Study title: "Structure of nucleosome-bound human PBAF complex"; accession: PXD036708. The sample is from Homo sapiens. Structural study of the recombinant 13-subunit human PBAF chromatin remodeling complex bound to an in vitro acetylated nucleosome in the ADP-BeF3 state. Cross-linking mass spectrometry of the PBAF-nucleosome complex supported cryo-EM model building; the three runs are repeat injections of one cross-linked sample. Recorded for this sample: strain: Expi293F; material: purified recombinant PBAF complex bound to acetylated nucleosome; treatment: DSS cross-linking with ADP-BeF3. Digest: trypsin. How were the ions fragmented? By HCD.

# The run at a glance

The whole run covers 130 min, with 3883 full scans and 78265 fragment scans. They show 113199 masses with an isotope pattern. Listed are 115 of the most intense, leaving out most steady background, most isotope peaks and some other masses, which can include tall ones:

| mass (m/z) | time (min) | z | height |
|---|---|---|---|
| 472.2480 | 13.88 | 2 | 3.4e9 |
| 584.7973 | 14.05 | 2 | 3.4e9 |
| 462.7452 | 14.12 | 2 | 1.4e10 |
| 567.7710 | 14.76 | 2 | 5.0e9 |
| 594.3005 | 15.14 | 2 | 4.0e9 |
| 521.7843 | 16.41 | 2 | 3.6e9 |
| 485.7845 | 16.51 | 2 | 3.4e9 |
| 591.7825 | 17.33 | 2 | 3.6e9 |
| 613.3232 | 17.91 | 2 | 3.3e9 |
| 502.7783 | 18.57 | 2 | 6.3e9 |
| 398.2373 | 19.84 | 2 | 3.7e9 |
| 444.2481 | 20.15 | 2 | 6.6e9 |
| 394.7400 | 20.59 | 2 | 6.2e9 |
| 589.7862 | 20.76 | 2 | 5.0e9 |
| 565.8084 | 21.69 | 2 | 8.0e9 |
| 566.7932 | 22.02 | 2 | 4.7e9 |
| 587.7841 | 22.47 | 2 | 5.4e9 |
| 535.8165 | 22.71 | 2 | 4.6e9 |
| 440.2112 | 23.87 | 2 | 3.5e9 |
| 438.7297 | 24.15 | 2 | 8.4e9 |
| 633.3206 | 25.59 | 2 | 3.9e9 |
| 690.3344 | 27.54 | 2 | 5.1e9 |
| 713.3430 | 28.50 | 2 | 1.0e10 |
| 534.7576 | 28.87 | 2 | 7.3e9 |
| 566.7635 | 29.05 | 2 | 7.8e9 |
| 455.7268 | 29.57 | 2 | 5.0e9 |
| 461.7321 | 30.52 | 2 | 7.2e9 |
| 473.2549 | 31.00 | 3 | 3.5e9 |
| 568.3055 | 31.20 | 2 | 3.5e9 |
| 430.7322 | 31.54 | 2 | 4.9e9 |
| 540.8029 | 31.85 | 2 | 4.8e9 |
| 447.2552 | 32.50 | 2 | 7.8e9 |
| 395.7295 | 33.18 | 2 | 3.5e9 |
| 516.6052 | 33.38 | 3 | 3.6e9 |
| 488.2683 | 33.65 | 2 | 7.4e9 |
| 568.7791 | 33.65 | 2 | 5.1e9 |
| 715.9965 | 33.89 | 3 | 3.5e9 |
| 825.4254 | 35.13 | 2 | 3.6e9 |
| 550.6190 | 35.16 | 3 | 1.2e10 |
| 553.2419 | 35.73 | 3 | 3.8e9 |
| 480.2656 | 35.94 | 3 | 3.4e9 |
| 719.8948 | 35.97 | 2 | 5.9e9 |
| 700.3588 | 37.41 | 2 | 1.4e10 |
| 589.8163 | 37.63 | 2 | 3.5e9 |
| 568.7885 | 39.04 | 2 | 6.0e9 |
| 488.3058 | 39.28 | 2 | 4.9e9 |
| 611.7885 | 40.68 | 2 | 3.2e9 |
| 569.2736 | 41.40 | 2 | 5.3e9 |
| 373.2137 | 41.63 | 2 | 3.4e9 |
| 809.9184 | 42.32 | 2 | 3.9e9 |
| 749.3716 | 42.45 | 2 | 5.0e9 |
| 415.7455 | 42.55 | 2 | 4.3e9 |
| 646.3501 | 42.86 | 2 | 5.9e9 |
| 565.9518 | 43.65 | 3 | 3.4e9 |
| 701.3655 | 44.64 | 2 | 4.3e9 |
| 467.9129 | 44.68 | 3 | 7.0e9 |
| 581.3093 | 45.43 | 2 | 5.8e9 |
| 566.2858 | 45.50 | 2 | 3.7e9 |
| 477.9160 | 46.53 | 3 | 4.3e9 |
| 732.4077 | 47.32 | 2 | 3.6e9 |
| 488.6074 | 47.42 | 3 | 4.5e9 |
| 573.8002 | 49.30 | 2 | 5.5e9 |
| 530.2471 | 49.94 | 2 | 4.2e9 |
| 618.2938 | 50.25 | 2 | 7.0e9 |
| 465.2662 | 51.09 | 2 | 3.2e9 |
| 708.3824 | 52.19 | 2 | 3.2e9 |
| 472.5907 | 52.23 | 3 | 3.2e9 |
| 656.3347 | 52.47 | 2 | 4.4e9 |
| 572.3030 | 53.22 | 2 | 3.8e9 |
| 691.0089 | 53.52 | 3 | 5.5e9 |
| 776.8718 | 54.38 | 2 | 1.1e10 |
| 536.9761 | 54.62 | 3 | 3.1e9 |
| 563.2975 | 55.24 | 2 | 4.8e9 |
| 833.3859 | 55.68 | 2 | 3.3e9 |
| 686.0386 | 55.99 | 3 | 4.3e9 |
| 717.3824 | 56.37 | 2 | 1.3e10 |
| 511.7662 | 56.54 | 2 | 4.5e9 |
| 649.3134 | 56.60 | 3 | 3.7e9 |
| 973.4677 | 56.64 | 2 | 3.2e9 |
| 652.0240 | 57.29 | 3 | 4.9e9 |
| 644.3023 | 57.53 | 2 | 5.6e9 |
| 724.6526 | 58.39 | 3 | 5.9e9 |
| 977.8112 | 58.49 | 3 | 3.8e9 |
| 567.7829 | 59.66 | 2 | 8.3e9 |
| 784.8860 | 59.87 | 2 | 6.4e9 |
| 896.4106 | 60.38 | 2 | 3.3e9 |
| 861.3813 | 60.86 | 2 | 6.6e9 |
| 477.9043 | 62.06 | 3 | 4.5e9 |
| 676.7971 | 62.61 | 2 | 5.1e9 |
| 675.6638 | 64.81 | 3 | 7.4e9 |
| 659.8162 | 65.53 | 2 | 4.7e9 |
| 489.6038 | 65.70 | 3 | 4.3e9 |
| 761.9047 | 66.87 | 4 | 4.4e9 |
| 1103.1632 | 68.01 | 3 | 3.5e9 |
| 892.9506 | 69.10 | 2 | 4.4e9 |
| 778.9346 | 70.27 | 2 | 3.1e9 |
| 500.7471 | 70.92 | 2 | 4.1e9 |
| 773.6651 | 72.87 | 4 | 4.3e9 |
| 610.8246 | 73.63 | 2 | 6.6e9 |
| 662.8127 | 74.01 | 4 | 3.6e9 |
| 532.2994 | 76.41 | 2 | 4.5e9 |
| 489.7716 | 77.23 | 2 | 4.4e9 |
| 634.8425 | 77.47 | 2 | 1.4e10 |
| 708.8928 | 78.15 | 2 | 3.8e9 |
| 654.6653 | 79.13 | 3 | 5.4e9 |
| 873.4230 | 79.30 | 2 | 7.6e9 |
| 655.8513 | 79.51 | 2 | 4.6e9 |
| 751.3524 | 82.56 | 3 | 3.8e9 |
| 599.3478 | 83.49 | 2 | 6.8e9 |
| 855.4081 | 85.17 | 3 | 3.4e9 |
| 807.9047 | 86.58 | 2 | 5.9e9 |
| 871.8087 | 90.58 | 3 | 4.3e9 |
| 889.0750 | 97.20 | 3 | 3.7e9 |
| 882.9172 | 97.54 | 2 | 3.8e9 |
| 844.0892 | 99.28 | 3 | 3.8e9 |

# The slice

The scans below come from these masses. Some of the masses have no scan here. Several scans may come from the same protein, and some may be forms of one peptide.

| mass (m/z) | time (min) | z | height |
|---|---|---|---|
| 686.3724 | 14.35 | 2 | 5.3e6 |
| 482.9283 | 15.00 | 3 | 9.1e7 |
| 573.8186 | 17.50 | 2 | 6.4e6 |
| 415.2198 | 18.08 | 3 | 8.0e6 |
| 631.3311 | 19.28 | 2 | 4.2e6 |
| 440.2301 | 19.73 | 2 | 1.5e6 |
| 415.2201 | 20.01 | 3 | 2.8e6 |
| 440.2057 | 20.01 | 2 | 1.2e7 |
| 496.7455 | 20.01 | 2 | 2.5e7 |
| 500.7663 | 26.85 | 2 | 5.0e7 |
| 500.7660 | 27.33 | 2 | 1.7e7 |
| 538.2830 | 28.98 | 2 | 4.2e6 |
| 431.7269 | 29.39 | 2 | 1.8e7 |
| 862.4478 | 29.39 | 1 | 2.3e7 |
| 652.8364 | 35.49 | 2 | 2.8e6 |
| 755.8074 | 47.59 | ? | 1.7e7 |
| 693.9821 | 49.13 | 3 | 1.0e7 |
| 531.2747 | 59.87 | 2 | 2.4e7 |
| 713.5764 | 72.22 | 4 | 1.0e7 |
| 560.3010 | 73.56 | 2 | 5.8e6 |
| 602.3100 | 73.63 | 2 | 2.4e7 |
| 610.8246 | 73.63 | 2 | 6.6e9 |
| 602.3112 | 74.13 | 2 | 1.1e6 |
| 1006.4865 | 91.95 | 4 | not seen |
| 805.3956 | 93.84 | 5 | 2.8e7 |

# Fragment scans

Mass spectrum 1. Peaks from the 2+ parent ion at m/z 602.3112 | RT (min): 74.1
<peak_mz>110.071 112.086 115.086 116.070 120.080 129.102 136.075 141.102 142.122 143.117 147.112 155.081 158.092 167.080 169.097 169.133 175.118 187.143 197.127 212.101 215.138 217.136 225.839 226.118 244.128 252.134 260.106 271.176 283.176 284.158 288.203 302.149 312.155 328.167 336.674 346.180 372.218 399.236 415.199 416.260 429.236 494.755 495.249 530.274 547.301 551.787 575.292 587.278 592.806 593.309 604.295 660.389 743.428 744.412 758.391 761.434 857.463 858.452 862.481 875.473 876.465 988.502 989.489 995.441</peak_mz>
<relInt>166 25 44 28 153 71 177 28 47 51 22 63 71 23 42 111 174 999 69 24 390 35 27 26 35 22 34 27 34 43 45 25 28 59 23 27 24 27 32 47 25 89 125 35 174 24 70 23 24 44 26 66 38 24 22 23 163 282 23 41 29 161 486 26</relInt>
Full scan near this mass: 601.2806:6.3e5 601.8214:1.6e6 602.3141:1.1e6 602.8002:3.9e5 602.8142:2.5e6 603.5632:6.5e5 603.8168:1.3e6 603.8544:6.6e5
Hits:
1. TLMN[Ammonia-loss]TIMQLR (prob. 75%)
Source protein: SWI/SNF-related matrix-associated actin-dependent regulator of chromatin subfamily A member 4 (SMARCA4, P51532) (or a close relative), if the peptide is right
Annotated peaks:
- 187.143: a2
- 989.489: y8
- 215.138: b2
- 858.452: y7
- 175.118: y1
- 547.301: y4
- 495.249: y8^2
- 158.092: y1-NH3
- 197.127: b2-H2O
- 660.389: y5
- 328.167: b3-H2O
- 416.260: y3
- 288.203: y2
- 593.309: precursor-H2O^2
- 743.428: y6-H2O
- 530.274: y4-NH3
- 260.106: MQ internal
- 312.155: N[Ammonia-loss]TI internal
- 346.180: b3
- 399.236: y3-NH3
- 271.176: y2-NH3
- 112.086: R-NH3 immonium
- 372.218: y6-H2O^2
- 744.412: y6-NH3
- 551.787: y9^2
- 761.434: y6

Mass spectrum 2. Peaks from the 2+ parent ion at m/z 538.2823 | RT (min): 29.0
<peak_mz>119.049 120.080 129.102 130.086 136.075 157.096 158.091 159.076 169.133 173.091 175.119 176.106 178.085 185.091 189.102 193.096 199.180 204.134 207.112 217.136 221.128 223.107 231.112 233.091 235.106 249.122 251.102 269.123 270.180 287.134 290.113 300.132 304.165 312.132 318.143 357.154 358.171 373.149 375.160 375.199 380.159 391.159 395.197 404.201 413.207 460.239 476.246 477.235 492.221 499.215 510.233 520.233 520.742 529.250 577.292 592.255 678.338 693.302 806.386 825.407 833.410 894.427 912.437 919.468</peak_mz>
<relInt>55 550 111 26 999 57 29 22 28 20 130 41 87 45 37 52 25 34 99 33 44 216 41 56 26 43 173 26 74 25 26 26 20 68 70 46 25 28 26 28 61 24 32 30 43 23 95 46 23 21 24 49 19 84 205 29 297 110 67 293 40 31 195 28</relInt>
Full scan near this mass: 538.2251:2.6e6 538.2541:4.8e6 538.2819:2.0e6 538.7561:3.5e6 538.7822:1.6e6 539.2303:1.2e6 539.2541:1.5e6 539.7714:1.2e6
Hits:
1. GVLLTDGSE[Carbamidomethyl]K (prob. 35%)
Source protein: SWI/SNF-related matrix-associated actin-dependent regulator of chromatin subfamily A member 4 (SMARCA4, P51532), if the peptide is right
Annotated peaks:
- 129.102: a2
- 693.302: y6
- 270.180: b3
- 806.386: y7
- 157.096: b2
- 592.255: y5
- 919.468: y8
- 130.086: y1-NH3
- 460.239: y8^2

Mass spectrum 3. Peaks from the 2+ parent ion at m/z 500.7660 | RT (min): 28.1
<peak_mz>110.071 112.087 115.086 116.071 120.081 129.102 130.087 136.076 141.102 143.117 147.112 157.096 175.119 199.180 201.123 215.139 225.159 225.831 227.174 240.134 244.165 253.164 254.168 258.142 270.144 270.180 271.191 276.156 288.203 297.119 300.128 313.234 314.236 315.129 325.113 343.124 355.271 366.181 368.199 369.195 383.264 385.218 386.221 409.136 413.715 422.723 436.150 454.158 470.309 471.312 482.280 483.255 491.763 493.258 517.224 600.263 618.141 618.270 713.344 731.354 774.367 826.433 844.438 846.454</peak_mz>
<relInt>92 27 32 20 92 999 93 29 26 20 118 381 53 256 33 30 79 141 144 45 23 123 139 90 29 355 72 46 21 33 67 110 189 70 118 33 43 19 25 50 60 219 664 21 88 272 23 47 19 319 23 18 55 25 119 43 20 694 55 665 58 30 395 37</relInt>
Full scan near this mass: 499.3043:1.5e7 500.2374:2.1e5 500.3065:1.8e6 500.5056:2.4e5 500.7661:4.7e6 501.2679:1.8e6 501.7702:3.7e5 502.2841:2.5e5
Hits:
1. GVLLTD[Dehydrated]GSEK (prob. 40%)
2. GVLLTDGS[Dehydrated]EK (prob. 25%)
3. GVLLTDGSE[Dehydrated]K (prob. 20%)
Source protein: SWI/SNF-related matrix-associated actin-dependent regulator of chromatin subfamily A member 4 (SMARCA4, P51532)
Annotated peaks, assuming the first:
- 129.102: a2
- 618.270: y6
- 731.354: y7
- 844.438: y8
- 157.096: b2
- 270.180: b3
- 422.723: y8^2
- 199.180: LL-CO internal
- 227.174: LL internal
- 517.224: y5
- 147.112: y1
- 130.087: y1-NH3
- 258.142: y2-H2O
- 413.715: y8-H2O^2
- 383.264: b4
- 491.763: precursor-H2O^2
- 713.344: y7-H2O
- 276.156: y2
- 600.263: y6-H2O
- 355.271: a4
- 343.124: TD[Dehydrated]GS internal
- 215.139: LT internal
- 826.433: y8-H2O
- 366.181: y7^2

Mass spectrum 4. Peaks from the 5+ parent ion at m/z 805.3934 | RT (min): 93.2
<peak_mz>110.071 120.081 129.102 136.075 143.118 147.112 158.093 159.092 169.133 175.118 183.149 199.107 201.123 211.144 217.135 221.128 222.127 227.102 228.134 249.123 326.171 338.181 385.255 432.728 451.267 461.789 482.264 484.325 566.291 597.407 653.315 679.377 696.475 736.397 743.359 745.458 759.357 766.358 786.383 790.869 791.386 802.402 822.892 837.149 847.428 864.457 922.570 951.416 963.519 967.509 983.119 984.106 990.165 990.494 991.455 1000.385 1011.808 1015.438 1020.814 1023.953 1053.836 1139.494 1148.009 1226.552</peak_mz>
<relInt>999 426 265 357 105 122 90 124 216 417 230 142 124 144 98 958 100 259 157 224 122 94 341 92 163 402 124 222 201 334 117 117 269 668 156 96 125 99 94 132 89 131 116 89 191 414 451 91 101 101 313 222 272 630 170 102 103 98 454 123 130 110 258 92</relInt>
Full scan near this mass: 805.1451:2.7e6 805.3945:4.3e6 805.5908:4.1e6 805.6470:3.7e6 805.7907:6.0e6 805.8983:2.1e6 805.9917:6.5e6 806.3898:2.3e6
Hits:
1. KIC[Carbamidomethyl]NHPYMFQHIEESFSEHLGFTGGIVQGLDLYR (prob. 90%)
Source protein: SWI/SNF-related matrix-associated actin-dependent regulator of chromatin subfamily A member 4 (SMARCA4, P51532)
Annotated peaks:
- 110.071: H immonium
- 736.397: y6
- 1020.814: b26^3
- 120.081: F immonium
- 175.118: y1
- 864.457: y7
- 136.075: Y immonium
- 983.119: b25^3
- 566.291: y4
- 847.428: y7-NH3
- 451.267: y3
- 228.134: GGI internal
- 1053.836: b27^3
- 482.264: y8^2
- 679.377: y5
- 653.315: b5
- 1139.494: b18^2
- 963.519: y8
- 338.181: y2
- 432.728: y7^2
- 158.093: y1-NH3

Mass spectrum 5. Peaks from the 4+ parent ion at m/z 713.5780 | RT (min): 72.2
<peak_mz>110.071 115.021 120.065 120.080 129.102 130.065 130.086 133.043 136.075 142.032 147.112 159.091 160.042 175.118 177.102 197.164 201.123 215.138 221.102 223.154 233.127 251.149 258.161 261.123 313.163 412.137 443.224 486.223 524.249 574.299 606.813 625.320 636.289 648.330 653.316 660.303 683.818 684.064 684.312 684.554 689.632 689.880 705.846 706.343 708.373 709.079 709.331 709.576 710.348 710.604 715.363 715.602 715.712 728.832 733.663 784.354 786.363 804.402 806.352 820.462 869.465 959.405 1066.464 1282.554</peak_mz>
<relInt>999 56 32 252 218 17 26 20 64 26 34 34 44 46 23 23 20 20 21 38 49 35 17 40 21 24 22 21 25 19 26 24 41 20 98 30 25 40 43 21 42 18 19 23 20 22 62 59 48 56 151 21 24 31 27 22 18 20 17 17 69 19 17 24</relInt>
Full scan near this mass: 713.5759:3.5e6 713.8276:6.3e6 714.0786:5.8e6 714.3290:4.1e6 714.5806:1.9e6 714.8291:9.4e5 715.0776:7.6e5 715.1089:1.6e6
Hits:
1. KIC[Carbamidomethyl]NHPYMFQHIEESFSEHLGFT (prob. 80%)
Source protein: SWI/SNF-related matrix-associated actin-dependent regulator of chromatin subfamily A member 4 (SMARCA4, P51532), if the peptide is right
Annotated peaks:
- 110.071: H immonium
- 120.080: F immonium
- 653.316: b5
- 136.075: Y immonium
- 709.331: precursor-H2O^4 isotope
- 709.576: precursor-H2O^4 2nd isotope
- 233.127: PY-CO internal
- 636.289: b5-NH3
- 261.123: PY internal
- 223.154: HI-CO internal
- 251.149: HI internal
- 120.065: y1
- 728.832: b11^2
- 660.303: b10^2
- 733.663: y18^3
- 1282.554: y11
- 412.137: C[Carbamidomethyl]NH internal
- 625.320: a5
- 709.079: precursor-H2O^4
- 486.223: b11^3
- 133.043: C(cam) immonium
- 574.299: y5
- 1066.464: b17-NH3^2

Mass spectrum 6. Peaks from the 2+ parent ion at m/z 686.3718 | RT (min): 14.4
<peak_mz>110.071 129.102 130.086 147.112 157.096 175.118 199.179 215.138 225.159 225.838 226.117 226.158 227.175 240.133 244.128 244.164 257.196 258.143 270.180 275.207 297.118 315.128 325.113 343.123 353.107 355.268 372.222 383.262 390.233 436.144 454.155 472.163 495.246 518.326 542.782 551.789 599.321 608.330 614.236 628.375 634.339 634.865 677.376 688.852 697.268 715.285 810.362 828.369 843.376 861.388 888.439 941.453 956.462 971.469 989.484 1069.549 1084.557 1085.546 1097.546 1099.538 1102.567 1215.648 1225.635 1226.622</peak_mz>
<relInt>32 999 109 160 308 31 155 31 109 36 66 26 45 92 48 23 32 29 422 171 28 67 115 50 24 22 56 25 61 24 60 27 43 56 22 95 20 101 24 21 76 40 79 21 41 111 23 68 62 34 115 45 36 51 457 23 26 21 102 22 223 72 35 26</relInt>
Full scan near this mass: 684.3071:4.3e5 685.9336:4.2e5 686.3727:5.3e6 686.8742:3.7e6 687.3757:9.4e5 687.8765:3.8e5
Hits:
1. GVLLTD[Dehydrated]GSEKDKK (prob. 40%)
2. GVLLTDGS[Dehydrated]EKDKK (prob. 30%)
3. GVLLTDGSE[Dehydrated]KDKK (prob. 15%)
Source protein: SWI/SNF-related matrix-associated actin-dependent regulator of chromatin subfamily A member 4 (SMARCA4, P51532)
Annotated peaks, assuming the first:
- 129.102: a2
- 989.484: y9
- 270.180: b3
- 157.096: b2
- 1102.567: y10
- 275.207: y2
- 147.112: y1
- 199.179: LL-CO internal
- 888.439: y8
- 130.086: y1-NH3
- 1097.546: b11
- 608.330: y11^2
- 551.789: y10^2
- 240.133: EK-H2O internal
- 677.376: precursor-H2O^2
- 1215.648: y11
- 390.233: y3
- 372.222: y3-H2O
- 518.326: y4
- 971.469: y9-H2O
- 343.123: TD[Dehydrated]GS internal
- 244.128: KD internal
- 227.175: LL internal
- 495.246: y9^2
- 1225.635: b12
- 257.196: y2-H2O
- 215.138: LT internal
- 258.143: EK internal
- 1084.557: y10-H2O
- 383.262: b4
- 1069.549: a11
- 355.268: a4
- 542.782: y10-H2O^2
- 1085.546: y10-NH3
- 599.321: y11-H2O^2

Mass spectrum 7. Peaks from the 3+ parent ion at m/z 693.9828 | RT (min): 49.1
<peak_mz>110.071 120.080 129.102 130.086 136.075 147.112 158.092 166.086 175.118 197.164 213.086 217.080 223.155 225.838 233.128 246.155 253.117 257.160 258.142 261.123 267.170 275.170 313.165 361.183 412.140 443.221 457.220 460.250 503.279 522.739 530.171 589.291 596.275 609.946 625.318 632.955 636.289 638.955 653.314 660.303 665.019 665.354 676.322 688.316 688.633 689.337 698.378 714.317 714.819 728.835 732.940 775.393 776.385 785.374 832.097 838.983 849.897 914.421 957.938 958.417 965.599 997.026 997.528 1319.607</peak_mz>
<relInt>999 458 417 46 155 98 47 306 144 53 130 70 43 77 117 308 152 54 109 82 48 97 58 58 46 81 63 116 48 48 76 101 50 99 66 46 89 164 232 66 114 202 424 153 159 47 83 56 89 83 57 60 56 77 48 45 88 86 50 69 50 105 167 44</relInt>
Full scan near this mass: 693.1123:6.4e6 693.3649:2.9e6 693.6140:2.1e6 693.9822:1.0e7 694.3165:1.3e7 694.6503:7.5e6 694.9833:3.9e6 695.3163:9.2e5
Hits:
1. KIC[Carbamidomethyl]NHPYMFQHIEESF (prob. 99%)
Source protein: SWI/SNF-related matrix-associated actin-dependent regulator of chromatin subfamily A member 4 (SMARCA4, P51532) (or a close relative)
Annotated peaks:
- 110.071: H immonium
- 120.080: F immonium
- 166.086: y1
- 653.314: b5
- 136.075: Y immonium
- 688.316: precursor-NH3^3
- 253.117: y2
- 233.128: PY-CO internal
- 636.289: b5-NH3
- 714.819: y11^2 isotope
- 849.897: b13^2
- 914.421: b14^2
- 728.835: b11^2
- 261.123: PY internal
- 785.374: b12^2
- 217.080: ES internal
- 660.303: b10^2
- 625.318: a5
- 457.220: b7^2
- 714.317: y11^2
- 957.938: b15^2
- 596.275: b9^2
- 522.739: b8^2
- 412.140: C[Carbamidomethyl]NH internal
- 1319.607: b10

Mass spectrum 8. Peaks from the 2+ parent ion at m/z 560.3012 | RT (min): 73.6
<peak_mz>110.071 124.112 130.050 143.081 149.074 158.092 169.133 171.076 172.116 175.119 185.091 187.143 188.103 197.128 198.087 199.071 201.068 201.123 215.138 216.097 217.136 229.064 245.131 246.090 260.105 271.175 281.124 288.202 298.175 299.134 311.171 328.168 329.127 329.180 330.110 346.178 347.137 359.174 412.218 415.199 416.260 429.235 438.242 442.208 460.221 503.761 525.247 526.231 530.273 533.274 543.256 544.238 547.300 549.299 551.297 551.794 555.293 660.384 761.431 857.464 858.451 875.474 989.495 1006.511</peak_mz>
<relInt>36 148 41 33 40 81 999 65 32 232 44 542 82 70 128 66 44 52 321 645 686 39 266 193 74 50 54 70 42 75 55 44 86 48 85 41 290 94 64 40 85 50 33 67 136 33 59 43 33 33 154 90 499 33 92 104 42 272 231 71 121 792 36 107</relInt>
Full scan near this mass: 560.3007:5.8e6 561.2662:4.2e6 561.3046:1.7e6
Hits:
1. LMNTIMQLR (prob. 99%)
Source protein: SWI/SNF-related matrix-associated actin-dependent regulator of chromatin subfamily A member 4 (SMARCA4, P51532) (or a close relative)
Annotated peaks:
- 875.474: y7
- 217.136: a2
- 216.097: NT internal
- 187.143: TI-CO internal
- 547.300: y4
- 215.138: TI internal
- 347.137: MNT internal
- 660.384: y5
- 245.131: b2
- 175.119: y1
- 761.431: y6
- 246.090: MN internal
- 460.221: b4
- 198.087: NT-H2O internal
- 858.451: y7-NH3
- 1006.511: y8
- 551.794: precursor-NH3^2
- 359.174: b3
- 551.297: precursor-H2O^2
- 329.127: MNT-H2O internal
- 416.260: y3
- 188.103: NT-CO internal
- 158.092: y1-NH3
- 260.105: MQ internal
- 857.464: y7-H2O
- 288.202: y2
- 197.128: TI-H2O internal
- 442.208: b4-H2O
- 311.171: NTI-H2O internal
- 271.175: y2-NH3
- 429.235: y7-H2O^2
- 329.180: NTI internal
- 328.168: TIM-H2O internal
- 555.293: b5-H2O
- 346.178: TIM internal
- 989.495: y8-NH3
- 503.761: y8^2
- 530.273: y4-NH3
- 438.242: y7^2

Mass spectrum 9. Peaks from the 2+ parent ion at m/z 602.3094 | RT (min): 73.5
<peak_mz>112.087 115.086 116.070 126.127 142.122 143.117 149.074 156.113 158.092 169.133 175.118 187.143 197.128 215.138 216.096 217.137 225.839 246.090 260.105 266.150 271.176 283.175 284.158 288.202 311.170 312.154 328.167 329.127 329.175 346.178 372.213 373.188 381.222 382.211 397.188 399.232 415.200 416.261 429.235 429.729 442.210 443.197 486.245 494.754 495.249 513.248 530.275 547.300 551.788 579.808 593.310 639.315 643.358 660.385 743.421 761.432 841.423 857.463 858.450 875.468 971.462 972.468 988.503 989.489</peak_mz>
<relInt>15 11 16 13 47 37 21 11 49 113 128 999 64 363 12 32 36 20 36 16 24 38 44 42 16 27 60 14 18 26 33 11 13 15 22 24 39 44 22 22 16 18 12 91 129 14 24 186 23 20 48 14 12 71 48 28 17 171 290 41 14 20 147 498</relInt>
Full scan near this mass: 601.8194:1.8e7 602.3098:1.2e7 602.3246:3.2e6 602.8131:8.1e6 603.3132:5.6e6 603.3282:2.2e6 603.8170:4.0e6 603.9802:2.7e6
Against scan 8, this peptide measures about 84.02 Da heavier. Shared peaks include scan 8's y1, y2, y3, y4, y5 and y6. Shifted by that mass: scan 8's b3 to 443.197 (b4 here).
Hits:
1. TLMN[Ammonia-loss]TIMQLR (prob. 75%)
Source protein: SWI/SNF-related matrix-associated actin-dependent regulator of chromatin subfamily A member 4 (SMARCA4, P51532) (or a close relative), if the peptide is right
Annotated peaks:
- 187.143: a2
- 989.489: y8
- 215.138: b2
- 858.450: y7
- 547.300: y4
- 495.249: y8^2
- 175.118: y1
- 660.385: y5
- 197.128: b2-H2O
- 328.167: b3-H2O
- 158.092: y1-NH3
- 593.310: precursor-H2O^2
- 743.421: y6-H2O
- 416.261: y3
- 288.202: y2
- 415.200: a4
- 260.105: MQ internal
- 372.213: y6-H2O^2
- 761.432: y6
- 312.154: N[Ammonia-loss]TI internal
- 346.178: b3
- 530.275: y4-NH3
- 271.176: y2-NH3
- 399.232: y3-NH3
- 551.788: y9^2
- 429.729: y7^2
- 972.468: y8-NH3
- 443.197: b4
- 841.423: y7-NH3
- 112.087: R-NH3 immonium
- 639.315: b6-H2O
- 381.222: y6^2
- 486.245: y8-H2O^2
- 643.358: y5-NH3
- 373.188: IMQ internal

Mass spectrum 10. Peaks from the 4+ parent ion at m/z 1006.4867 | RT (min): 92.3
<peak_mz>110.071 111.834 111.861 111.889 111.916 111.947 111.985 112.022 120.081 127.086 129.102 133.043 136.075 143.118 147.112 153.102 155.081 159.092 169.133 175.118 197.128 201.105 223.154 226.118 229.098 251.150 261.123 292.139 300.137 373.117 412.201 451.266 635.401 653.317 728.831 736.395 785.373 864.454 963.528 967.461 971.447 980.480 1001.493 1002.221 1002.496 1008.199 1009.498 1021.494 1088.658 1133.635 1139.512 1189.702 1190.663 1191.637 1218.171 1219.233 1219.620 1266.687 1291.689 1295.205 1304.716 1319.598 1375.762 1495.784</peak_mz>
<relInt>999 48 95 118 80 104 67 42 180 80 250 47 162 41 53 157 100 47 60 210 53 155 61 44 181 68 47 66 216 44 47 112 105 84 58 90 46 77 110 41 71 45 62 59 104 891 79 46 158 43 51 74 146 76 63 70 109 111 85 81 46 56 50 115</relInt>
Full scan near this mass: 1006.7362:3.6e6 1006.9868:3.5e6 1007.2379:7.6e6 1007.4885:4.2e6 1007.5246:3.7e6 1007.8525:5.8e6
Same neutral mass as scan 4, in a different charge state. The peaks in common include that scan's b5, b18^2, y1, y3, y6, y7 and y8.
Hits:
1. KIC[Carbamidomethyl]NHPYMFQHIEESFSEHLGFTGGIVQGLDLYR (prob. 90%)
Source protein: SWI/SNF-related matrix-associated actin-dependent regulator of chromatin subfamily A member 4 (SMARCA4, P51532)
Annotated peaks:
- 110.071: H immonium
- 175.118: y1
- 120.081: F immonium
- 136.075: Y immonium
- 1495.784: y14
- 451.266: y3
- 963.528: y8
- 736.395: y6
- 1291.689: y12
- 653.317: b5
- 864.454: y7
- 1002.221: precursor-NH3^4
- 728.831: b11^2
- 1319.598: b10
- 1139.512: b18^2
- 133.043: C(cam) immonium
- 785.373: b12^2
- 1133.635: y10

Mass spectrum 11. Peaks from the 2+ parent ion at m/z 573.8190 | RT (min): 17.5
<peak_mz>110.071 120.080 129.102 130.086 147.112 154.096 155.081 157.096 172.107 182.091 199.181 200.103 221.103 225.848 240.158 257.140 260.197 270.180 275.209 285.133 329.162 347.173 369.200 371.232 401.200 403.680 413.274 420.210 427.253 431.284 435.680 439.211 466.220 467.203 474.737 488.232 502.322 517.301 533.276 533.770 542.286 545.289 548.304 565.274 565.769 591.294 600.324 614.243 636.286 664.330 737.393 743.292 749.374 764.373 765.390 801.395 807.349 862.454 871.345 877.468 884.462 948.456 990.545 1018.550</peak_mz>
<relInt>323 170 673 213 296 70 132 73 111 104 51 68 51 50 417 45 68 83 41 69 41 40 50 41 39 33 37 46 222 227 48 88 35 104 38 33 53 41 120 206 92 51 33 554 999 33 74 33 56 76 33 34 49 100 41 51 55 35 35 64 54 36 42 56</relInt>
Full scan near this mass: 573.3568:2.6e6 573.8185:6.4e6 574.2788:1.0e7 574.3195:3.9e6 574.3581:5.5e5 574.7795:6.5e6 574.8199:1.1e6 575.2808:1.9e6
Hits: no confident match

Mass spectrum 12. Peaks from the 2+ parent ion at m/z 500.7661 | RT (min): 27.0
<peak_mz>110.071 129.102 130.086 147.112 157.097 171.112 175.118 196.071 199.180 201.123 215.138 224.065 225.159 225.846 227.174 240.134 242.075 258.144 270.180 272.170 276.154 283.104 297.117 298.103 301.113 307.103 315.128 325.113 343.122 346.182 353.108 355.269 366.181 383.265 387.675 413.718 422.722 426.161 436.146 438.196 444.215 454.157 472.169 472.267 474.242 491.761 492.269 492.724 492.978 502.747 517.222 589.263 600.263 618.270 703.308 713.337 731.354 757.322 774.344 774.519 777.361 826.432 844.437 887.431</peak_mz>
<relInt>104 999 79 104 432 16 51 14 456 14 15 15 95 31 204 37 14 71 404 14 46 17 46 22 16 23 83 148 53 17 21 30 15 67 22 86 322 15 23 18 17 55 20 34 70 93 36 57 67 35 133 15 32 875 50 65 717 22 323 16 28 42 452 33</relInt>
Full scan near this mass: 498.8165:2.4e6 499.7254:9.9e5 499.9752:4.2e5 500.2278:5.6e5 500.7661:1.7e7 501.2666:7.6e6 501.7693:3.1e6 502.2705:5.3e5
Hits:
1. GVLLTD[Dehydrated]GSEK (prob. 45%)
2. GVLLTDGS[Dehydrated]EK (prob. 30%)
3. GVLLTDGSE[Dehydrated]K (prob. 15%)
Source protein: SWI/SNF-related matrix-associated actin-dependent regulator of chromatin subfamily A member 4 (SMARCA4, P51532)
Annotated peaks, assuming the first:
- 129.102: a2
- 618.270: y6
- 731.354: y7
- 199.180: LL-CO internal
- 844.437: y8
- 157.097: b2
- 270.180: b3
- 422.722: y8^2
- 227.174: LL internal
- 517.222: y5
- 147.112: y1
- 491.761: precursor-H2O^2
- 413.718: y8-H2O^2
- 130.086: y1-NH3
- 258.144: y2-H2O
- 383.265: b4
- 713.337: y7-H2O
- 343.122: TD[Dehydrated]GS internal
- 276.154: y2
- 826.432: y8-H2O
- 600.263: y6-H2O
- 355.269: a4
- 215.138: LT internal
- 224.065: D[Dehydrated]GS-H2O internal
- 366.181: y7^2
- 242.075: D[Dehydrated]GS internal

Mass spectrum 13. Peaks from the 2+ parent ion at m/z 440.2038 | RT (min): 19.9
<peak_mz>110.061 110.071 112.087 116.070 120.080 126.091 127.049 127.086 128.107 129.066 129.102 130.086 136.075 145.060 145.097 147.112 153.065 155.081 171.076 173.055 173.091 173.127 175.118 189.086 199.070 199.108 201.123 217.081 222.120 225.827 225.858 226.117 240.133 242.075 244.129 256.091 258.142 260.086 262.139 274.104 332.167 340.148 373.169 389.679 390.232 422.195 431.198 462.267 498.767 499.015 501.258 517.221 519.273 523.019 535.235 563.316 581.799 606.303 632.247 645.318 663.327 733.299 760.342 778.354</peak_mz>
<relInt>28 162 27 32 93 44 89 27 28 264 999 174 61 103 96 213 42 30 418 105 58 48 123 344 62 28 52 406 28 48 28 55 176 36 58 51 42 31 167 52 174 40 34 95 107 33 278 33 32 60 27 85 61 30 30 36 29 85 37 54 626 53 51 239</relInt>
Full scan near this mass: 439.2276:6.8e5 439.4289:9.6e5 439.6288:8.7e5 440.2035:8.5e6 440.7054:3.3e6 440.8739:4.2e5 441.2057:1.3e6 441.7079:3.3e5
Hits:
1. TDGSEKDK (prob. 99%)
Source protein: SWI/SNF-related matrix-associated actin-dependent regulator of chromatin subfamily A member 4 (SMARCA4, P51532) (or a close relative)
Annotated peaks:
- 129.102: y1-H2O
- 663.327: y6
- 217.081: b2
- 189.086: a2
- 431.198: precursor-H2O^2
- 778.354: y7
- 147.112: y1
- 240.133: EK-H2O internal
- 332.167: y6^2
- 130.086: y1-NH3
- 262.139: y2
- 390.232: y3
- 173.055: DG internal
- 145.060: GS internal
- 389.679: y7^2
- 127.049: GS-H2O internal
- 606.303: y5
- 199.070: b2-H2O
- 519.273: y4
- 244.129: y2-H2O
- 645.318: y6-H2O
- 733.299: b7
- 274.104: b3
- 760.342: y7-H2O
- 256.091: b3-H2O
- 258.142: EK internal
- 242.075: DGS-H2O internal
- 373.169: EKD internal
- 260.086: DGS internal
- 501.258: y4-H2O

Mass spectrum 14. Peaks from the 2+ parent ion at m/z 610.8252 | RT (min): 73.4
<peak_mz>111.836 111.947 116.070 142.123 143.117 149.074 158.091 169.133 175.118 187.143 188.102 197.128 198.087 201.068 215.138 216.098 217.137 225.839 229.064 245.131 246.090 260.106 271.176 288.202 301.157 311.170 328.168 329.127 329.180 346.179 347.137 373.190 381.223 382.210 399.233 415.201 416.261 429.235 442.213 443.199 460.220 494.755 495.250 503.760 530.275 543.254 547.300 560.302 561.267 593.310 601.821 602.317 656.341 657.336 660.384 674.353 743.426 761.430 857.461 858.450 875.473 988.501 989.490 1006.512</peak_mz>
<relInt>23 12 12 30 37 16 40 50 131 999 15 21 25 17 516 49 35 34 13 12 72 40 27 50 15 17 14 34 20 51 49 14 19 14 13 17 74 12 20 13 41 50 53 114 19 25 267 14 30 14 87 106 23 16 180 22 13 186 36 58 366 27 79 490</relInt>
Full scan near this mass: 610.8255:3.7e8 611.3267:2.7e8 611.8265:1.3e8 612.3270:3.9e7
Compared with scan 8, this peptide measures about 101.05 Da heavier. Shared peaks include that scan's y2, y3, y4, y5, y6, y7, y8 and y8^2. Moved by the same mass: that scan's b2 to 346.179 (b3 here), b3 to 460.220 (b4 here), b4 to 561.267 (b5 here).
Hits:
1. TLMNTIMQLR (prob. 99%)
Source protein: SWI/SNF-related matrix-associated actin-dependent regulator of chromatin subfamily A member 4 (SMARCA4, P51532) (or a close relative)
Annotated peaks:
- 187.143: a2
- 215.138: b2
- 1006.512: y8
- 875.473: y7
- 547.300: y4
- 761.430: y6
- 660.384: y5
- 175.118: y1
- 503.760: y8^2
- 602.317: precursor-NH3^2
- 601.821: precursor-H2O^2
- 989.490: y8-NH3
- 416.261: y3
- 246.090: MN internal
- 858.450: y7-NH3
- 495.250: y8-NH3^2
- 346.179: b3
- 494.755: y8-H2O^2
- 288.202: y2
- 216.098: NT internal
- 347.137: MNT internal
- 460.220: b4
- 158.091: y1-NH3
- 260.106: MQ internal
- 857.461: y7-H2O
- 217.137: LM-CO internal
- 329.127: MNT-H2O internal
- 561.267: b5
- 271.176: y2-NH3
- 988.501: y8-H2O
- 198.087: NT-H2O internal
- 543.254: b5-H2O
- 656.341: b6-H2O
- 674.353: b6
- 197.128: b2-H2O
- 329.180: NTI internal
- 442.213: b4-H2O
- 530.275: y4-NH3
- 381.223: y6^2
- 311.170: NTI-H2O internal
- 188.102: NT-CO internal
- 560.302: y9^2
- 328.168: b3-H2O
- 373.190: IMQ internal
- 443.199: b4-NH3
- 743.426: y6-H2O
- 399.233: y3-NH3
- 245.131: LM internal
- 429.235: y7-H2O^2

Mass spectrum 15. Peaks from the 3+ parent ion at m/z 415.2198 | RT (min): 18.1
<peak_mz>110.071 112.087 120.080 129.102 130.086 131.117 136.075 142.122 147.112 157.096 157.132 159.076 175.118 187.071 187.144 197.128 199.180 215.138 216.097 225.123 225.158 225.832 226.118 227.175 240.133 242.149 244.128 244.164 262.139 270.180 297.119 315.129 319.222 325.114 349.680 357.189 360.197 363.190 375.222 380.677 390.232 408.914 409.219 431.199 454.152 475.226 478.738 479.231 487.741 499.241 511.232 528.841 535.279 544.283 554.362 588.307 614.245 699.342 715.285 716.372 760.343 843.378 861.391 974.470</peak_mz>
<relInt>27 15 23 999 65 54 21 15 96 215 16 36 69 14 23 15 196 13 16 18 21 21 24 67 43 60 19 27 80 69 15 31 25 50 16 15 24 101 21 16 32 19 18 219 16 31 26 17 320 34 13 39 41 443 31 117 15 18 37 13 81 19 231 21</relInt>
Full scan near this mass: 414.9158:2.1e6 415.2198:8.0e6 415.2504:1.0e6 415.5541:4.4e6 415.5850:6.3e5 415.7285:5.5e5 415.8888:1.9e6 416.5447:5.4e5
Hits:
1. GVLLTD[Dehydrated]GSEKDK (prob. 40%)
2. GVLLTDGS[Dehydrated]EKDK (prob. 30%)
3. GVLLTDGSE[Dehydrated]KDK (prob. 15%)
Source protein: SWI/SNF-related matrix-associated actin-dependent regulator of chromatin subfamily A member 4 (SMARCA4, P51532)
Annotated peaks, assuming the first:
- 129.102: a2
- 544.283: y10^2
- 487.741: y9^2
- 861.391: y8
- 431.199: y8^2
- 157.096: b2
- 199.180: LL-CO internal
- 363.190: y10^3
- 147.112: y1
- 760.343: y7
- 262.139: y2
- 270.180: b3
- 227.175: LL internal
- 130.086: y1-NH3
- 535.279: y10-H2O^2
- 390.232: y3
- 478.738: y9-H2O^2
- 187.144: LT-CO internal
- 974.470: y9
- 843.378: y8-H2O
- 244.128: y2-H2O
- 409.219: precursor-H2O^3
- 479.231: y9-NH3^2
- 380.677: y7^2
- 197.128: LT-H2O internal
- 215.138: LT internal

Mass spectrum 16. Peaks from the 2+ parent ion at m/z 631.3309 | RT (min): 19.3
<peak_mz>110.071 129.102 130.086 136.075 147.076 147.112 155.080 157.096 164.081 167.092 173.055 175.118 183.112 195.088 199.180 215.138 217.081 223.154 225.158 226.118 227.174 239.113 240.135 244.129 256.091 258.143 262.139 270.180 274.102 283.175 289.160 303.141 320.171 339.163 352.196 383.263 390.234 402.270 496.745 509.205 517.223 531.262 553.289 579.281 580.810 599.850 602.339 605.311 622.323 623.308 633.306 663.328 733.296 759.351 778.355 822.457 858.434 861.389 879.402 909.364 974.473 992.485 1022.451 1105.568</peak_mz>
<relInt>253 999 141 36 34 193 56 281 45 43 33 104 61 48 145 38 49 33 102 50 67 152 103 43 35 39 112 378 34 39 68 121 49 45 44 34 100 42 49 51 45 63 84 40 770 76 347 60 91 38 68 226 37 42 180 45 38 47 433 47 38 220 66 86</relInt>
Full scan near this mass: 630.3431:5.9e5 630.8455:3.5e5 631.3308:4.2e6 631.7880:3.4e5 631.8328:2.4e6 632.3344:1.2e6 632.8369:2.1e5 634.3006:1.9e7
Relative to scan 13, this peptide measures about 382.25 Da heavier. Shared peaks include scan 13's y1, y2, y3, y6 and y7.
Hits:
1. GVLLTDGSEKDK (prob. 99%)
Source protein: SWI/SNF-related matrix-associated actin-dependent regulator of chromatin subfamily A member 4 (SMARCA4, P51532)
Annotated peaks:
- 129.102: a2
- 879.402: y8
- 270.180: b3
- 157.096: b2
- 663.328: y6
- 992.485: y9
- 147.112: y1
- 778.355: y7
- 199.180: LL-CO internal
- 130.086: y1-NH3
- 262.139: y2
- 240.135: EK-H2O internal
- 390.234: y3
- 622.323: precursor-H2O^2
- 1105.568: y10
- 553.289: y10^2
- 227.174: LL internal
- 496.745: y9^2
- 217.081: TD internal
- 861.389: y8-H2O
- 244.129: y2-H2O
- 258.143: EK internal
- 974.473: y9-H2O
- 215.138: LT internal
- 256.091: TDG-H2O internal
- 383.263: b4
- 274.102: TDG internal
- 173.055: DG internal

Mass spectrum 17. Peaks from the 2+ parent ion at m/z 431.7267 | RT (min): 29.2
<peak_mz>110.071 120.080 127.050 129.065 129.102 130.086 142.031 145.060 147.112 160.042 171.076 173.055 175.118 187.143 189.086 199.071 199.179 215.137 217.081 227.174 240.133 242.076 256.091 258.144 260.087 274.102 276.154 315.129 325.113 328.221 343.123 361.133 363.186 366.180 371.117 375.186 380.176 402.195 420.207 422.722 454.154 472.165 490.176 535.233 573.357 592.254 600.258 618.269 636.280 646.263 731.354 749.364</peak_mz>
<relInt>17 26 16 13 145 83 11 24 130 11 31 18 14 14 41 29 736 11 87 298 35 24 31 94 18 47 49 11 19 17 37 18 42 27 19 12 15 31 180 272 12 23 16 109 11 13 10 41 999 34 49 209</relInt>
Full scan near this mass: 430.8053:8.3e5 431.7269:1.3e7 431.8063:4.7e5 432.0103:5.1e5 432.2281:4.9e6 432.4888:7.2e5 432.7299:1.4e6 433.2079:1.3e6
Hits:
1. LLTDGSEK (prob. 99%)
Source protein: SWI/SNF-related matrix-associated actin-dependent regulator of chromatin subfamily A member 4 (SMARCA4, P51532) (or a close relative)
Annotated peaks:
- 636.280: y6
- 199.179: a2
- 227.174: b2
- 422.722: precursor-H2O^2
- 749.364: y7
- 420.207: y4
- 129.102: y1-H2O
- 147.112: y1
- 535.233: y5
- 258.144: y2-H2O
- 217.081: TD internal
- 130.086: y1-NH3
- 276.154: y2
- 731.354: y7-H2O
- 274.102: TDG internal
- 363.186: y3
- 189.086: TD-CO internal
- 618.269: y6-H2O
- 402.195: y4-H2O
- 256.091: TDG-H2O internal
- 199.071: TD-H2O internal
- 366.180: y7-H2O^2
- 242.076: DGS-H2O internal
- 145.060: GS internal
- 361.133: TDGS internal
- 173.055: DG internal
- 260.087: DGS internal
- 328.221: b3
- 127.050: GS-H2O internal
- 187.143: LT-CO internal
- 375.186: y7^2
- 215.137: LT internal

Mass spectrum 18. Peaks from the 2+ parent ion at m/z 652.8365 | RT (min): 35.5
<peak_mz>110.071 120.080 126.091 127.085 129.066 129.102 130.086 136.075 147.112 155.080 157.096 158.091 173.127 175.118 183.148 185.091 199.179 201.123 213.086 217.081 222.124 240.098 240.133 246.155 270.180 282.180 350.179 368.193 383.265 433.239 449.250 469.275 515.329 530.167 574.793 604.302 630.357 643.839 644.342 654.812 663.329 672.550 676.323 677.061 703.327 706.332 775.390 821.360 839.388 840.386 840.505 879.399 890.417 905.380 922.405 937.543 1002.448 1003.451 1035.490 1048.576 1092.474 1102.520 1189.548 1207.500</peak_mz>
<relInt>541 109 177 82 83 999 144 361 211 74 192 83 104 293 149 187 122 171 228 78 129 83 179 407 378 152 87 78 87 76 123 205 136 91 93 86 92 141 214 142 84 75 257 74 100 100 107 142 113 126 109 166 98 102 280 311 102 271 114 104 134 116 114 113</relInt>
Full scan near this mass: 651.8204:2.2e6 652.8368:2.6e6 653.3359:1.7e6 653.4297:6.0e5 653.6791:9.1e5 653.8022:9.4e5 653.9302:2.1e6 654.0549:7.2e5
Against scan 16, this peptide measures about 43.01 Da heavier. Recurring here: scan 16's b2, b3, b4 and y1. Shifted by that mass: scan 16's y3 to 433.239, y6 to 706.332, y7 to 821.360, y8 to 922.405, y9 to 1035.490.
Hits:
1. GVLLTDGSEK[Carbamyl]DK (prob. 90%)
Source protein: SWI/SNF-related matrix-associated actin-dependent regulator of chromatin subfamily A member 4 (SMARCA4, P51532)
Annotated peaks:
- 129.102: a2
- 270.180: b3
- 922.405: y8
- 147.112: y1
- 157.096: b2
- 130.086: y1-NH3
- 821.360: y7
- 1035.490: y9
- 905.380: y8-NH3
- 706.332: y6
- 574.793: y10^2
- 383.265: b4
- 433.239: y3

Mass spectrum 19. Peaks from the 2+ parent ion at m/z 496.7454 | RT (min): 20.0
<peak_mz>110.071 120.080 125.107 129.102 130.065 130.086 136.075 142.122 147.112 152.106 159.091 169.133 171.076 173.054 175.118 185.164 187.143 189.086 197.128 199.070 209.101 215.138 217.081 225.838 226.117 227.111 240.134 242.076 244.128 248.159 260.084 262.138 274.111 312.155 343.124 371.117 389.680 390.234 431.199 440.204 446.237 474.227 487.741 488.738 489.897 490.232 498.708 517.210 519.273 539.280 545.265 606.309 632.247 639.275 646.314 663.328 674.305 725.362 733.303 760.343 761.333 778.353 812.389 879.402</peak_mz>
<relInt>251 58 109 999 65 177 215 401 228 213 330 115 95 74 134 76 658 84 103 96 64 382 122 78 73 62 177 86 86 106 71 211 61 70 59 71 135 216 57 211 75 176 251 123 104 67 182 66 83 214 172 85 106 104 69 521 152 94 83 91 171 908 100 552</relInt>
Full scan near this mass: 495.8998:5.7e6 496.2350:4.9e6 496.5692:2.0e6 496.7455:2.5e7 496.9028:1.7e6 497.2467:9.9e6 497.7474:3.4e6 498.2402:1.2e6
Relative to scan 13, the neutral mass is about 113.08 Da heavier. The two peak together, so the shorter may have broken off the longer in the ion source. The peaks in common include that scan's y1, y2, y3, y4, y5, y6, y7 and y7^2.
Hits:
1. LTDGSEKDK (prob. 99%)
Source protein: SWI/SNF-related matrix-associated actin-dependent regulator of chromatin subfamily A member 4 (SMARCA4, P51532) (or a close relative)
Annotated peaks:
- 129.102: y1-H2O
- 778.353: y7
- 187.143: a2
- 879.402: y8
- 663.328: y6
- 215.138: b2
- 487.741: precursor-H2O^2
- 147.112: y1
- 390.234: y3
- 440.204: y8^2
- 262.138: y2
- 130.086: y1-NH3
- 761.333: y7-NH3
- 389.680: y7^2
- 217.081: TD internal
- 197.128: b2-H2O
- 199.070: TD-H2O internal
- 760.343: y7-H2O
- 242.076: DGS-H2O internal
- 244.128: y2-H2O
- 606.309: y5
- 189.086: TD-CO internal
- 519.273: y4
- 173.054: DG internal
- 260.084: DGS internal
- 312.155: b3-H2O
- 431.199: y8-H2O^2

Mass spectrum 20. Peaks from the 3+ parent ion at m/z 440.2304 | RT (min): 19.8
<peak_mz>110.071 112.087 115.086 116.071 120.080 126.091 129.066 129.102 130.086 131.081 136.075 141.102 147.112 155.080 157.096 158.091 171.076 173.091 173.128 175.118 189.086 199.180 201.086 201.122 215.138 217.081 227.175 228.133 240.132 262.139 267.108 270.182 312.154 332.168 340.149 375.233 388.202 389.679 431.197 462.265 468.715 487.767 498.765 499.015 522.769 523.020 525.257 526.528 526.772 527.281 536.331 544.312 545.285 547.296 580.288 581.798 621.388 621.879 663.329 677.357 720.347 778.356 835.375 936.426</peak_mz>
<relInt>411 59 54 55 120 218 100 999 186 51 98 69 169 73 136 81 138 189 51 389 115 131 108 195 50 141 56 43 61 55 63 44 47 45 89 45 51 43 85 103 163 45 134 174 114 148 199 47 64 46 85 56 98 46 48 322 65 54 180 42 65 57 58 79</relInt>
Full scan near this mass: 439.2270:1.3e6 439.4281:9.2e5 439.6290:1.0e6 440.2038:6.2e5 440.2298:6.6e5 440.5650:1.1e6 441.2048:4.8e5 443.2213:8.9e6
Compared with scan 16, this peptide measures about 57.02 Da heavier. Recurring here: that scan's b2, b3, y1 and y2. Moved by the same mass, divided by the ion's charge: that scan's y6 to 720.347, y7 to 835.375, y8 to 936.426, y9^2 to 525.257, y10^2 to 581.798.
Hits:
1. GVLLTDGSEK[Carbamidomethyl]DK (prob. 50%)
2. GVLLTDGSE[Carbamidomethyl]KDK (prob. 15%)
Source protein: SWI/SNF-related matrix-associated actin-dependent regulator of chromatin subfamily A member 4 (SMARCA4, P51532), if the peptide is right
Annotated peaks, assuming the first:
- 129.102: a2
- 581.798: y10^2
- 525.257: y9^2
- 130.086: y1-NH3
- 663.329: y5
- 147.112: y1
- 468.715: y8^2
- 157.096: b2
- 936.426: y8
- 720.347: y6
- 835.375: y7
- 262.139: y2
- 388.202: y10^3
- 332.168: y5^2
- 270.182: b3

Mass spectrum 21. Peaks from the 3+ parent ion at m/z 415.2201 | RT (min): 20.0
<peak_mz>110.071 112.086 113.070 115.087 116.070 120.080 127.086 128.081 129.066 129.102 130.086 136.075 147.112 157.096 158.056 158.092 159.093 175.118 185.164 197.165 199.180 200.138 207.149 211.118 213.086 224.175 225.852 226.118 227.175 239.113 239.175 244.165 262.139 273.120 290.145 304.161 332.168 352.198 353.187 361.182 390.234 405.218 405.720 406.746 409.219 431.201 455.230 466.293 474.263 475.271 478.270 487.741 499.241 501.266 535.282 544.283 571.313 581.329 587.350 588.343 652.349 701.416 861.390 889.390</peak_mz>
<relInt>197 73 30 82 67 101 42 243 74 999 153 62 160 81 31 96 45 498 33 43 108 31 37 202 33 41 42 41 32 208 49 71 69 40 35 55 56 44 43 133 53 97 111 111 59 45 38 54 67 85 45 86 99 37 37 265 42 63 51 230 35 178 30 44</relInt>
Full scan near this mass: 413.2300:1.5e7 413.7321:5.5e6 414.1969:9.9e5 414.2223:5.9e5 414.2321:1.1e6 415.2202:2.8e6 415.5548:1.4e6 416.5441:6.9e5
Hits:
1. GVLLTD[Dehydrated]GSEKDK (prob. 40%)
2. GVLLT[Dehydrated]DGSEKDK (prob. 35%)
3. GVLLTDGSE[Dehydrated]KDK (prob. 5%)
4. GVLLTDGS[Dehydrated]EKDK (prob. 5%)
Source protein: SWI/SNF-related matrix-associated actin-dependent regulator of chromatin subfamily A member 4 (SMARCA4, P51532)
Annotated peaks, assuming the first:
- 129.102: a2
- 544.283: y10^2
- 147.112: y1
- 130.086: y1-NH3
- 487.741: y9^2
- 157.096: b2
- 262.139: y2
- 581.329: b6
- 409.219: precursor-H2O^3
- 332.168: y6^2
- 390.234: y3
- 431.201: y8^2
- 501.266: y4-H2O
- 535.282: y10-H2O^2
- 861.390: y8

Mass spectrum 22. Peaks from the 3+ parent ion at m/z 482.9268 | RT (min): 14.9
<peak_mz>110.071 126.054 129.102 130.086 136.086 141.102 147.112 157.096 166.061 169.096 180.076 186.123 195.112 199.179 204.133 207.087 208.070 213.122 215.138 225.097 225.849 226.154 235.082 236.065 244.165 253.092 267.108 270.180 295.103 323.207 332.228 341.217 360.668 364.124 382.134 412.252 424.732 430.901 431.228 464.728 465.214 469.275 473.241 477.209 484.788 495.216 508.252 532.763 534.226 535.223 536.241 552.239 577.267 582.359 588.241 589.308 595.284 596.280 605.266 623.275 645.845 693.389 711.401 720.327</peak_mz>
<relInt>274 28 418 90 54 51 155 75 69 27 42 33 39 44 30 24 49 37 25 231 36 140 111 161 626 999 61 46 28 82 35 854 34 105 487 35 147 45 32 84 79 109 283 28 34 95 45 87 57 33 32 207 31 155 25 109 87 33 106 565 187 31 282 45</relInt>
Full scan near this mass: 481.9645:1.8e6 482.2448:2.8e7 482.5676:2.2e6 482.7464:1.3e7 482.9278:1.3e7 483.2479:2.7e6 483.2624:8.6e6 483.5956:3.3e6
Against scan 16, this peptide measures about 185.11 Da heavier. Shared peaks include scan 16's b2, b3 and y1. Shifted by that mass, divided by the ion's charge: that scan's y9^2 to 589.308 (y10^2 here), y10^2 to 645.845 (y11^2 here).
Hits:
1. GVLLTDGSEKDK[Carbamidomethyl]K (prob. 60%)
2. GVLLTDGSEK[Carbamidomethyl]DKK (prob. 5%)
Source protein: SWI/SNF-related matrix-associated actin-dependent regulator of chromatin subfamily A member 4 (SMARCA4, P51532), if the peptide is right
Annotated peaks, assuming the first:
- 129.102: a2
- 645.845: y11^2
- 147.112: y1
- 589.308: y10^2
- 130.086: y1-NH3
- 532.763: y9^2
- 157.096: b2
- 270.180: b3
- 430.901: y11^3
- 332.228: y2

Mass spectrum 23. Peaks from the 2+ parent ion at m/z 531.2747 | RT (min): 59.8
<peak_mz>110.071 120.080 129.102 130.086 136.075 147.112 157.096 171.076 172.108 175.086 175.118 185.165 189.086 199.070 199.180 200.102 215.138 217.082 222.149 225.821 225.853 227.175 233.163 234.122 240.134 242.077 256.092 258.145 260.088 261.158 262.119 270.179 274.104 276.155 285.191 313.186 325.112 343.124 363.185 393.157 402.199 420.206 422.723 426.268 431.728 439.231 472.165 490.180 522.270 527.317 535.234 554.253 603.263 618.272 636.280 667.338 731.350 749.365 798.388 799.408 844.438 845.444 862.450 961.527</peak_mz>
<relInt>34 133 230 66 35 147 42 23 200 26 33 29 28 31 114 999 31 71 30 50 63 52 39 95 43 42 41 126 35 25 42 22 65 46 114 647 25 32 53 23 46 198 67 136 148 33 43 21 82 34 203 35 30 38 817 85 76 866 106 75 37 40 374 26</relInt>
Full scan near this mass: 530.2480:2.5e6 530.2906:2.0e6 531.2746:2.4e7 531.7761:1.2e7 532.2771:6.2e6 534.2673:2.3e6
Relative to scan 17, the neutral mass is about 199.10 Da heavier. The peaks in common include scan 17's y1, y2, y3, y4, y5, y6 and y7. Moved by the same mass: scan 17's b2 to 426.268 (b4 here), b3 to 527.317 (b5 here).
Hits:
1. [Carbamyl]-GVLLTDGSEK (prob. 85%)
Source protein: SWI/SNF-related matrix-associated actin-dependent regulator of chromatin subfamily A member 4 (SMARCA4, P51532)
Annotated peaks:
- 200.102: b2
- 749.365: y7
- 636.280: y6
- 313.186: b3
- 862.450: y8
- 129.102: y1-H2O
- 535.234: y5
- 172.108: a2
- 420.206: y4
- 431.728: y8^2
- 147.112: y1
- 426.268: b4
- 258.145: y2-H2O
- 285.191: a3
- 199.180: LL-CO internal
- 522.270: precursor-H2O^2
- 731.350: y7-H2O
- 217.082: TD internal
- 422.723: y8-H2O^2
- 130.086: y1-NH3
- 274.104: TDG internal
- 363.185: y3
- 227.175: LL internal
- 276.155: y2
- 402.199: y4-H2O
- 242.077: DGS-H2O internal
- 256.092: TDG-H2O internal
- 845.444: y8-H2O isotope
- 618.272: y6-H2O
- 844.438: y8-H2O
- 260.088: DGS internal
- 527.317: b5
- 215.138: LT internal
- 199.070: TD-H2O internal
- 189.086: TD-CO internal

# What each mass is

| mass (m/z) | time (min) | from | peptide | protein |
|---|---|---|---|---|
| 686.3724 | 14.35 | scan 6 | GVLLTD[Dehydrated]GSEKDKK (site uncertain) | SMARCA4 |
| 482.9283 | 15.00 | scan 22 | GVLLTDGSEKDK[Carbamidomethyl]K (uncertain) | SMARCA4, if the peptide is right |
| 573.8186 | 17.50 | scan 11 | not assigned | - |
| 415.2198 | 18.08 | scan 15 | GVLLTD[Dehydrated]GSEKDK (site uncertain) | SMARCA4 |
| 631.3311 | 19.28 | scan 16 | GVLLTDGSEKDK | SMARCA4 |
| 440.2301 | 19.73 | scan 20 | GVLLTDGSEK[Carbamidomethyl]DK (uncertain) | SMARCA4, if the peptide is right |
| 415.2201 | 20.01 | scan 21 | GVLLTD[Dehydrated]GSEKDK (site uncertain) | SMARCA4 |
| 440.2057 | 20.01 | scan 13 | TDGSEKDK | SMARCA4 (or a close relative) |
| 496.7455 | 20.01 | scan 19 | LTDGSEKDK | SMARCA4 (or a close relative) |
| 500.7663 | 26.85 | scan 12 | GVLLTD[Dehydrated]GSEK (site uncertain) | SMARCA4 |
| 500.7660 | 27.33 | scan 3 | GVLLTD[Dehydrated]GSEK (site uncertain) | SMARCA4 |
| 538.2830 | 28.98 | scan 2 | GVLLTDGSE[Carbamidomethyl]K (only a guess) | SMARCA4, if the peptide is right |
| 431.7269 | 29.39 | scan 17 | LLTDGSEK | SMARCA4 (or a close relative) |
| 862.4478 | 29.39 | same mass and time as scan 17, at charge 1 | LLTDGSEK | SMARCA4 (or a close relative) |
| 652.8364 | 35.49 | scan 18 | GVLLTDGSEK[Carbamyl]DK | SMARCA4 |
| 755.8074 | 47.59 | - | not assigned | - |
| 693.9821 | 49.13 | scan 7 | KIC[Carbamidomethyl]NHPYMFQHIEESF | SMARCA4 (or a close relative) |
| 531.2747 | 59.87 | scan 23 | [Carbamyl]-GVLLTDGSEK | SMARCA4 |
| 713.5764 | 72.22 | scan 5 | KIC[Carbamidomethyl]NHPYMFQHIEESFSEHLGFT (uncertain) | SMARCA4, if the peptide is right |
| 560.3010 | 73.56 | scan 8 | LMNTIMQLR | SMARCA4 (or a close relative) |
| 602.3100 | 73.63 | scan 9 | TLMN[Ammonia-loss]TIMQLR (uncertain) | SMARCA4 (or a close relative), if the peptide is right |
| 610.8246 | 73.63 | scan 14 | TLMNTIMQLR | SMARCA4 (or a close relative) |
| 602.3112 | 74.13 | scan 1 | TLMN[Ammonia-loss]TIMQLR (uncertain) | SMARCA4 (or a close relative), if the peptide is right |
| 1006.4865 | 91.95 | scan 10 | KIC[Carbamidomethyl]NHPYMFQHIEESFSEHLGFTGGIVQGLDLYR | SMARCA4 |
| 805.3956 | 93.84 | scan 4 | KIC[Carbamidomethyl]NHPYMFQHIEESFSEHLGFTGGIVQGLDLYR | SMARCA4 |

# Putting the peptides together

- Scans 3, 4, 6, 7, 8, 10, 12, 13, 14, 15, 16, 17, 18, 19, 21 and 23: 10 peptides of SWI/SNF-related matrix-associated actin-dependent regulator of chromatin subfamily A member 4 (SMARCA4, P51532). These scans cover residues 1015-1027 and 1034-1077 of its 1647 residues. 6 of the peptides could also come from a close relative. Scans 1, 2, 5, 9, 20 and 22 may belong here too.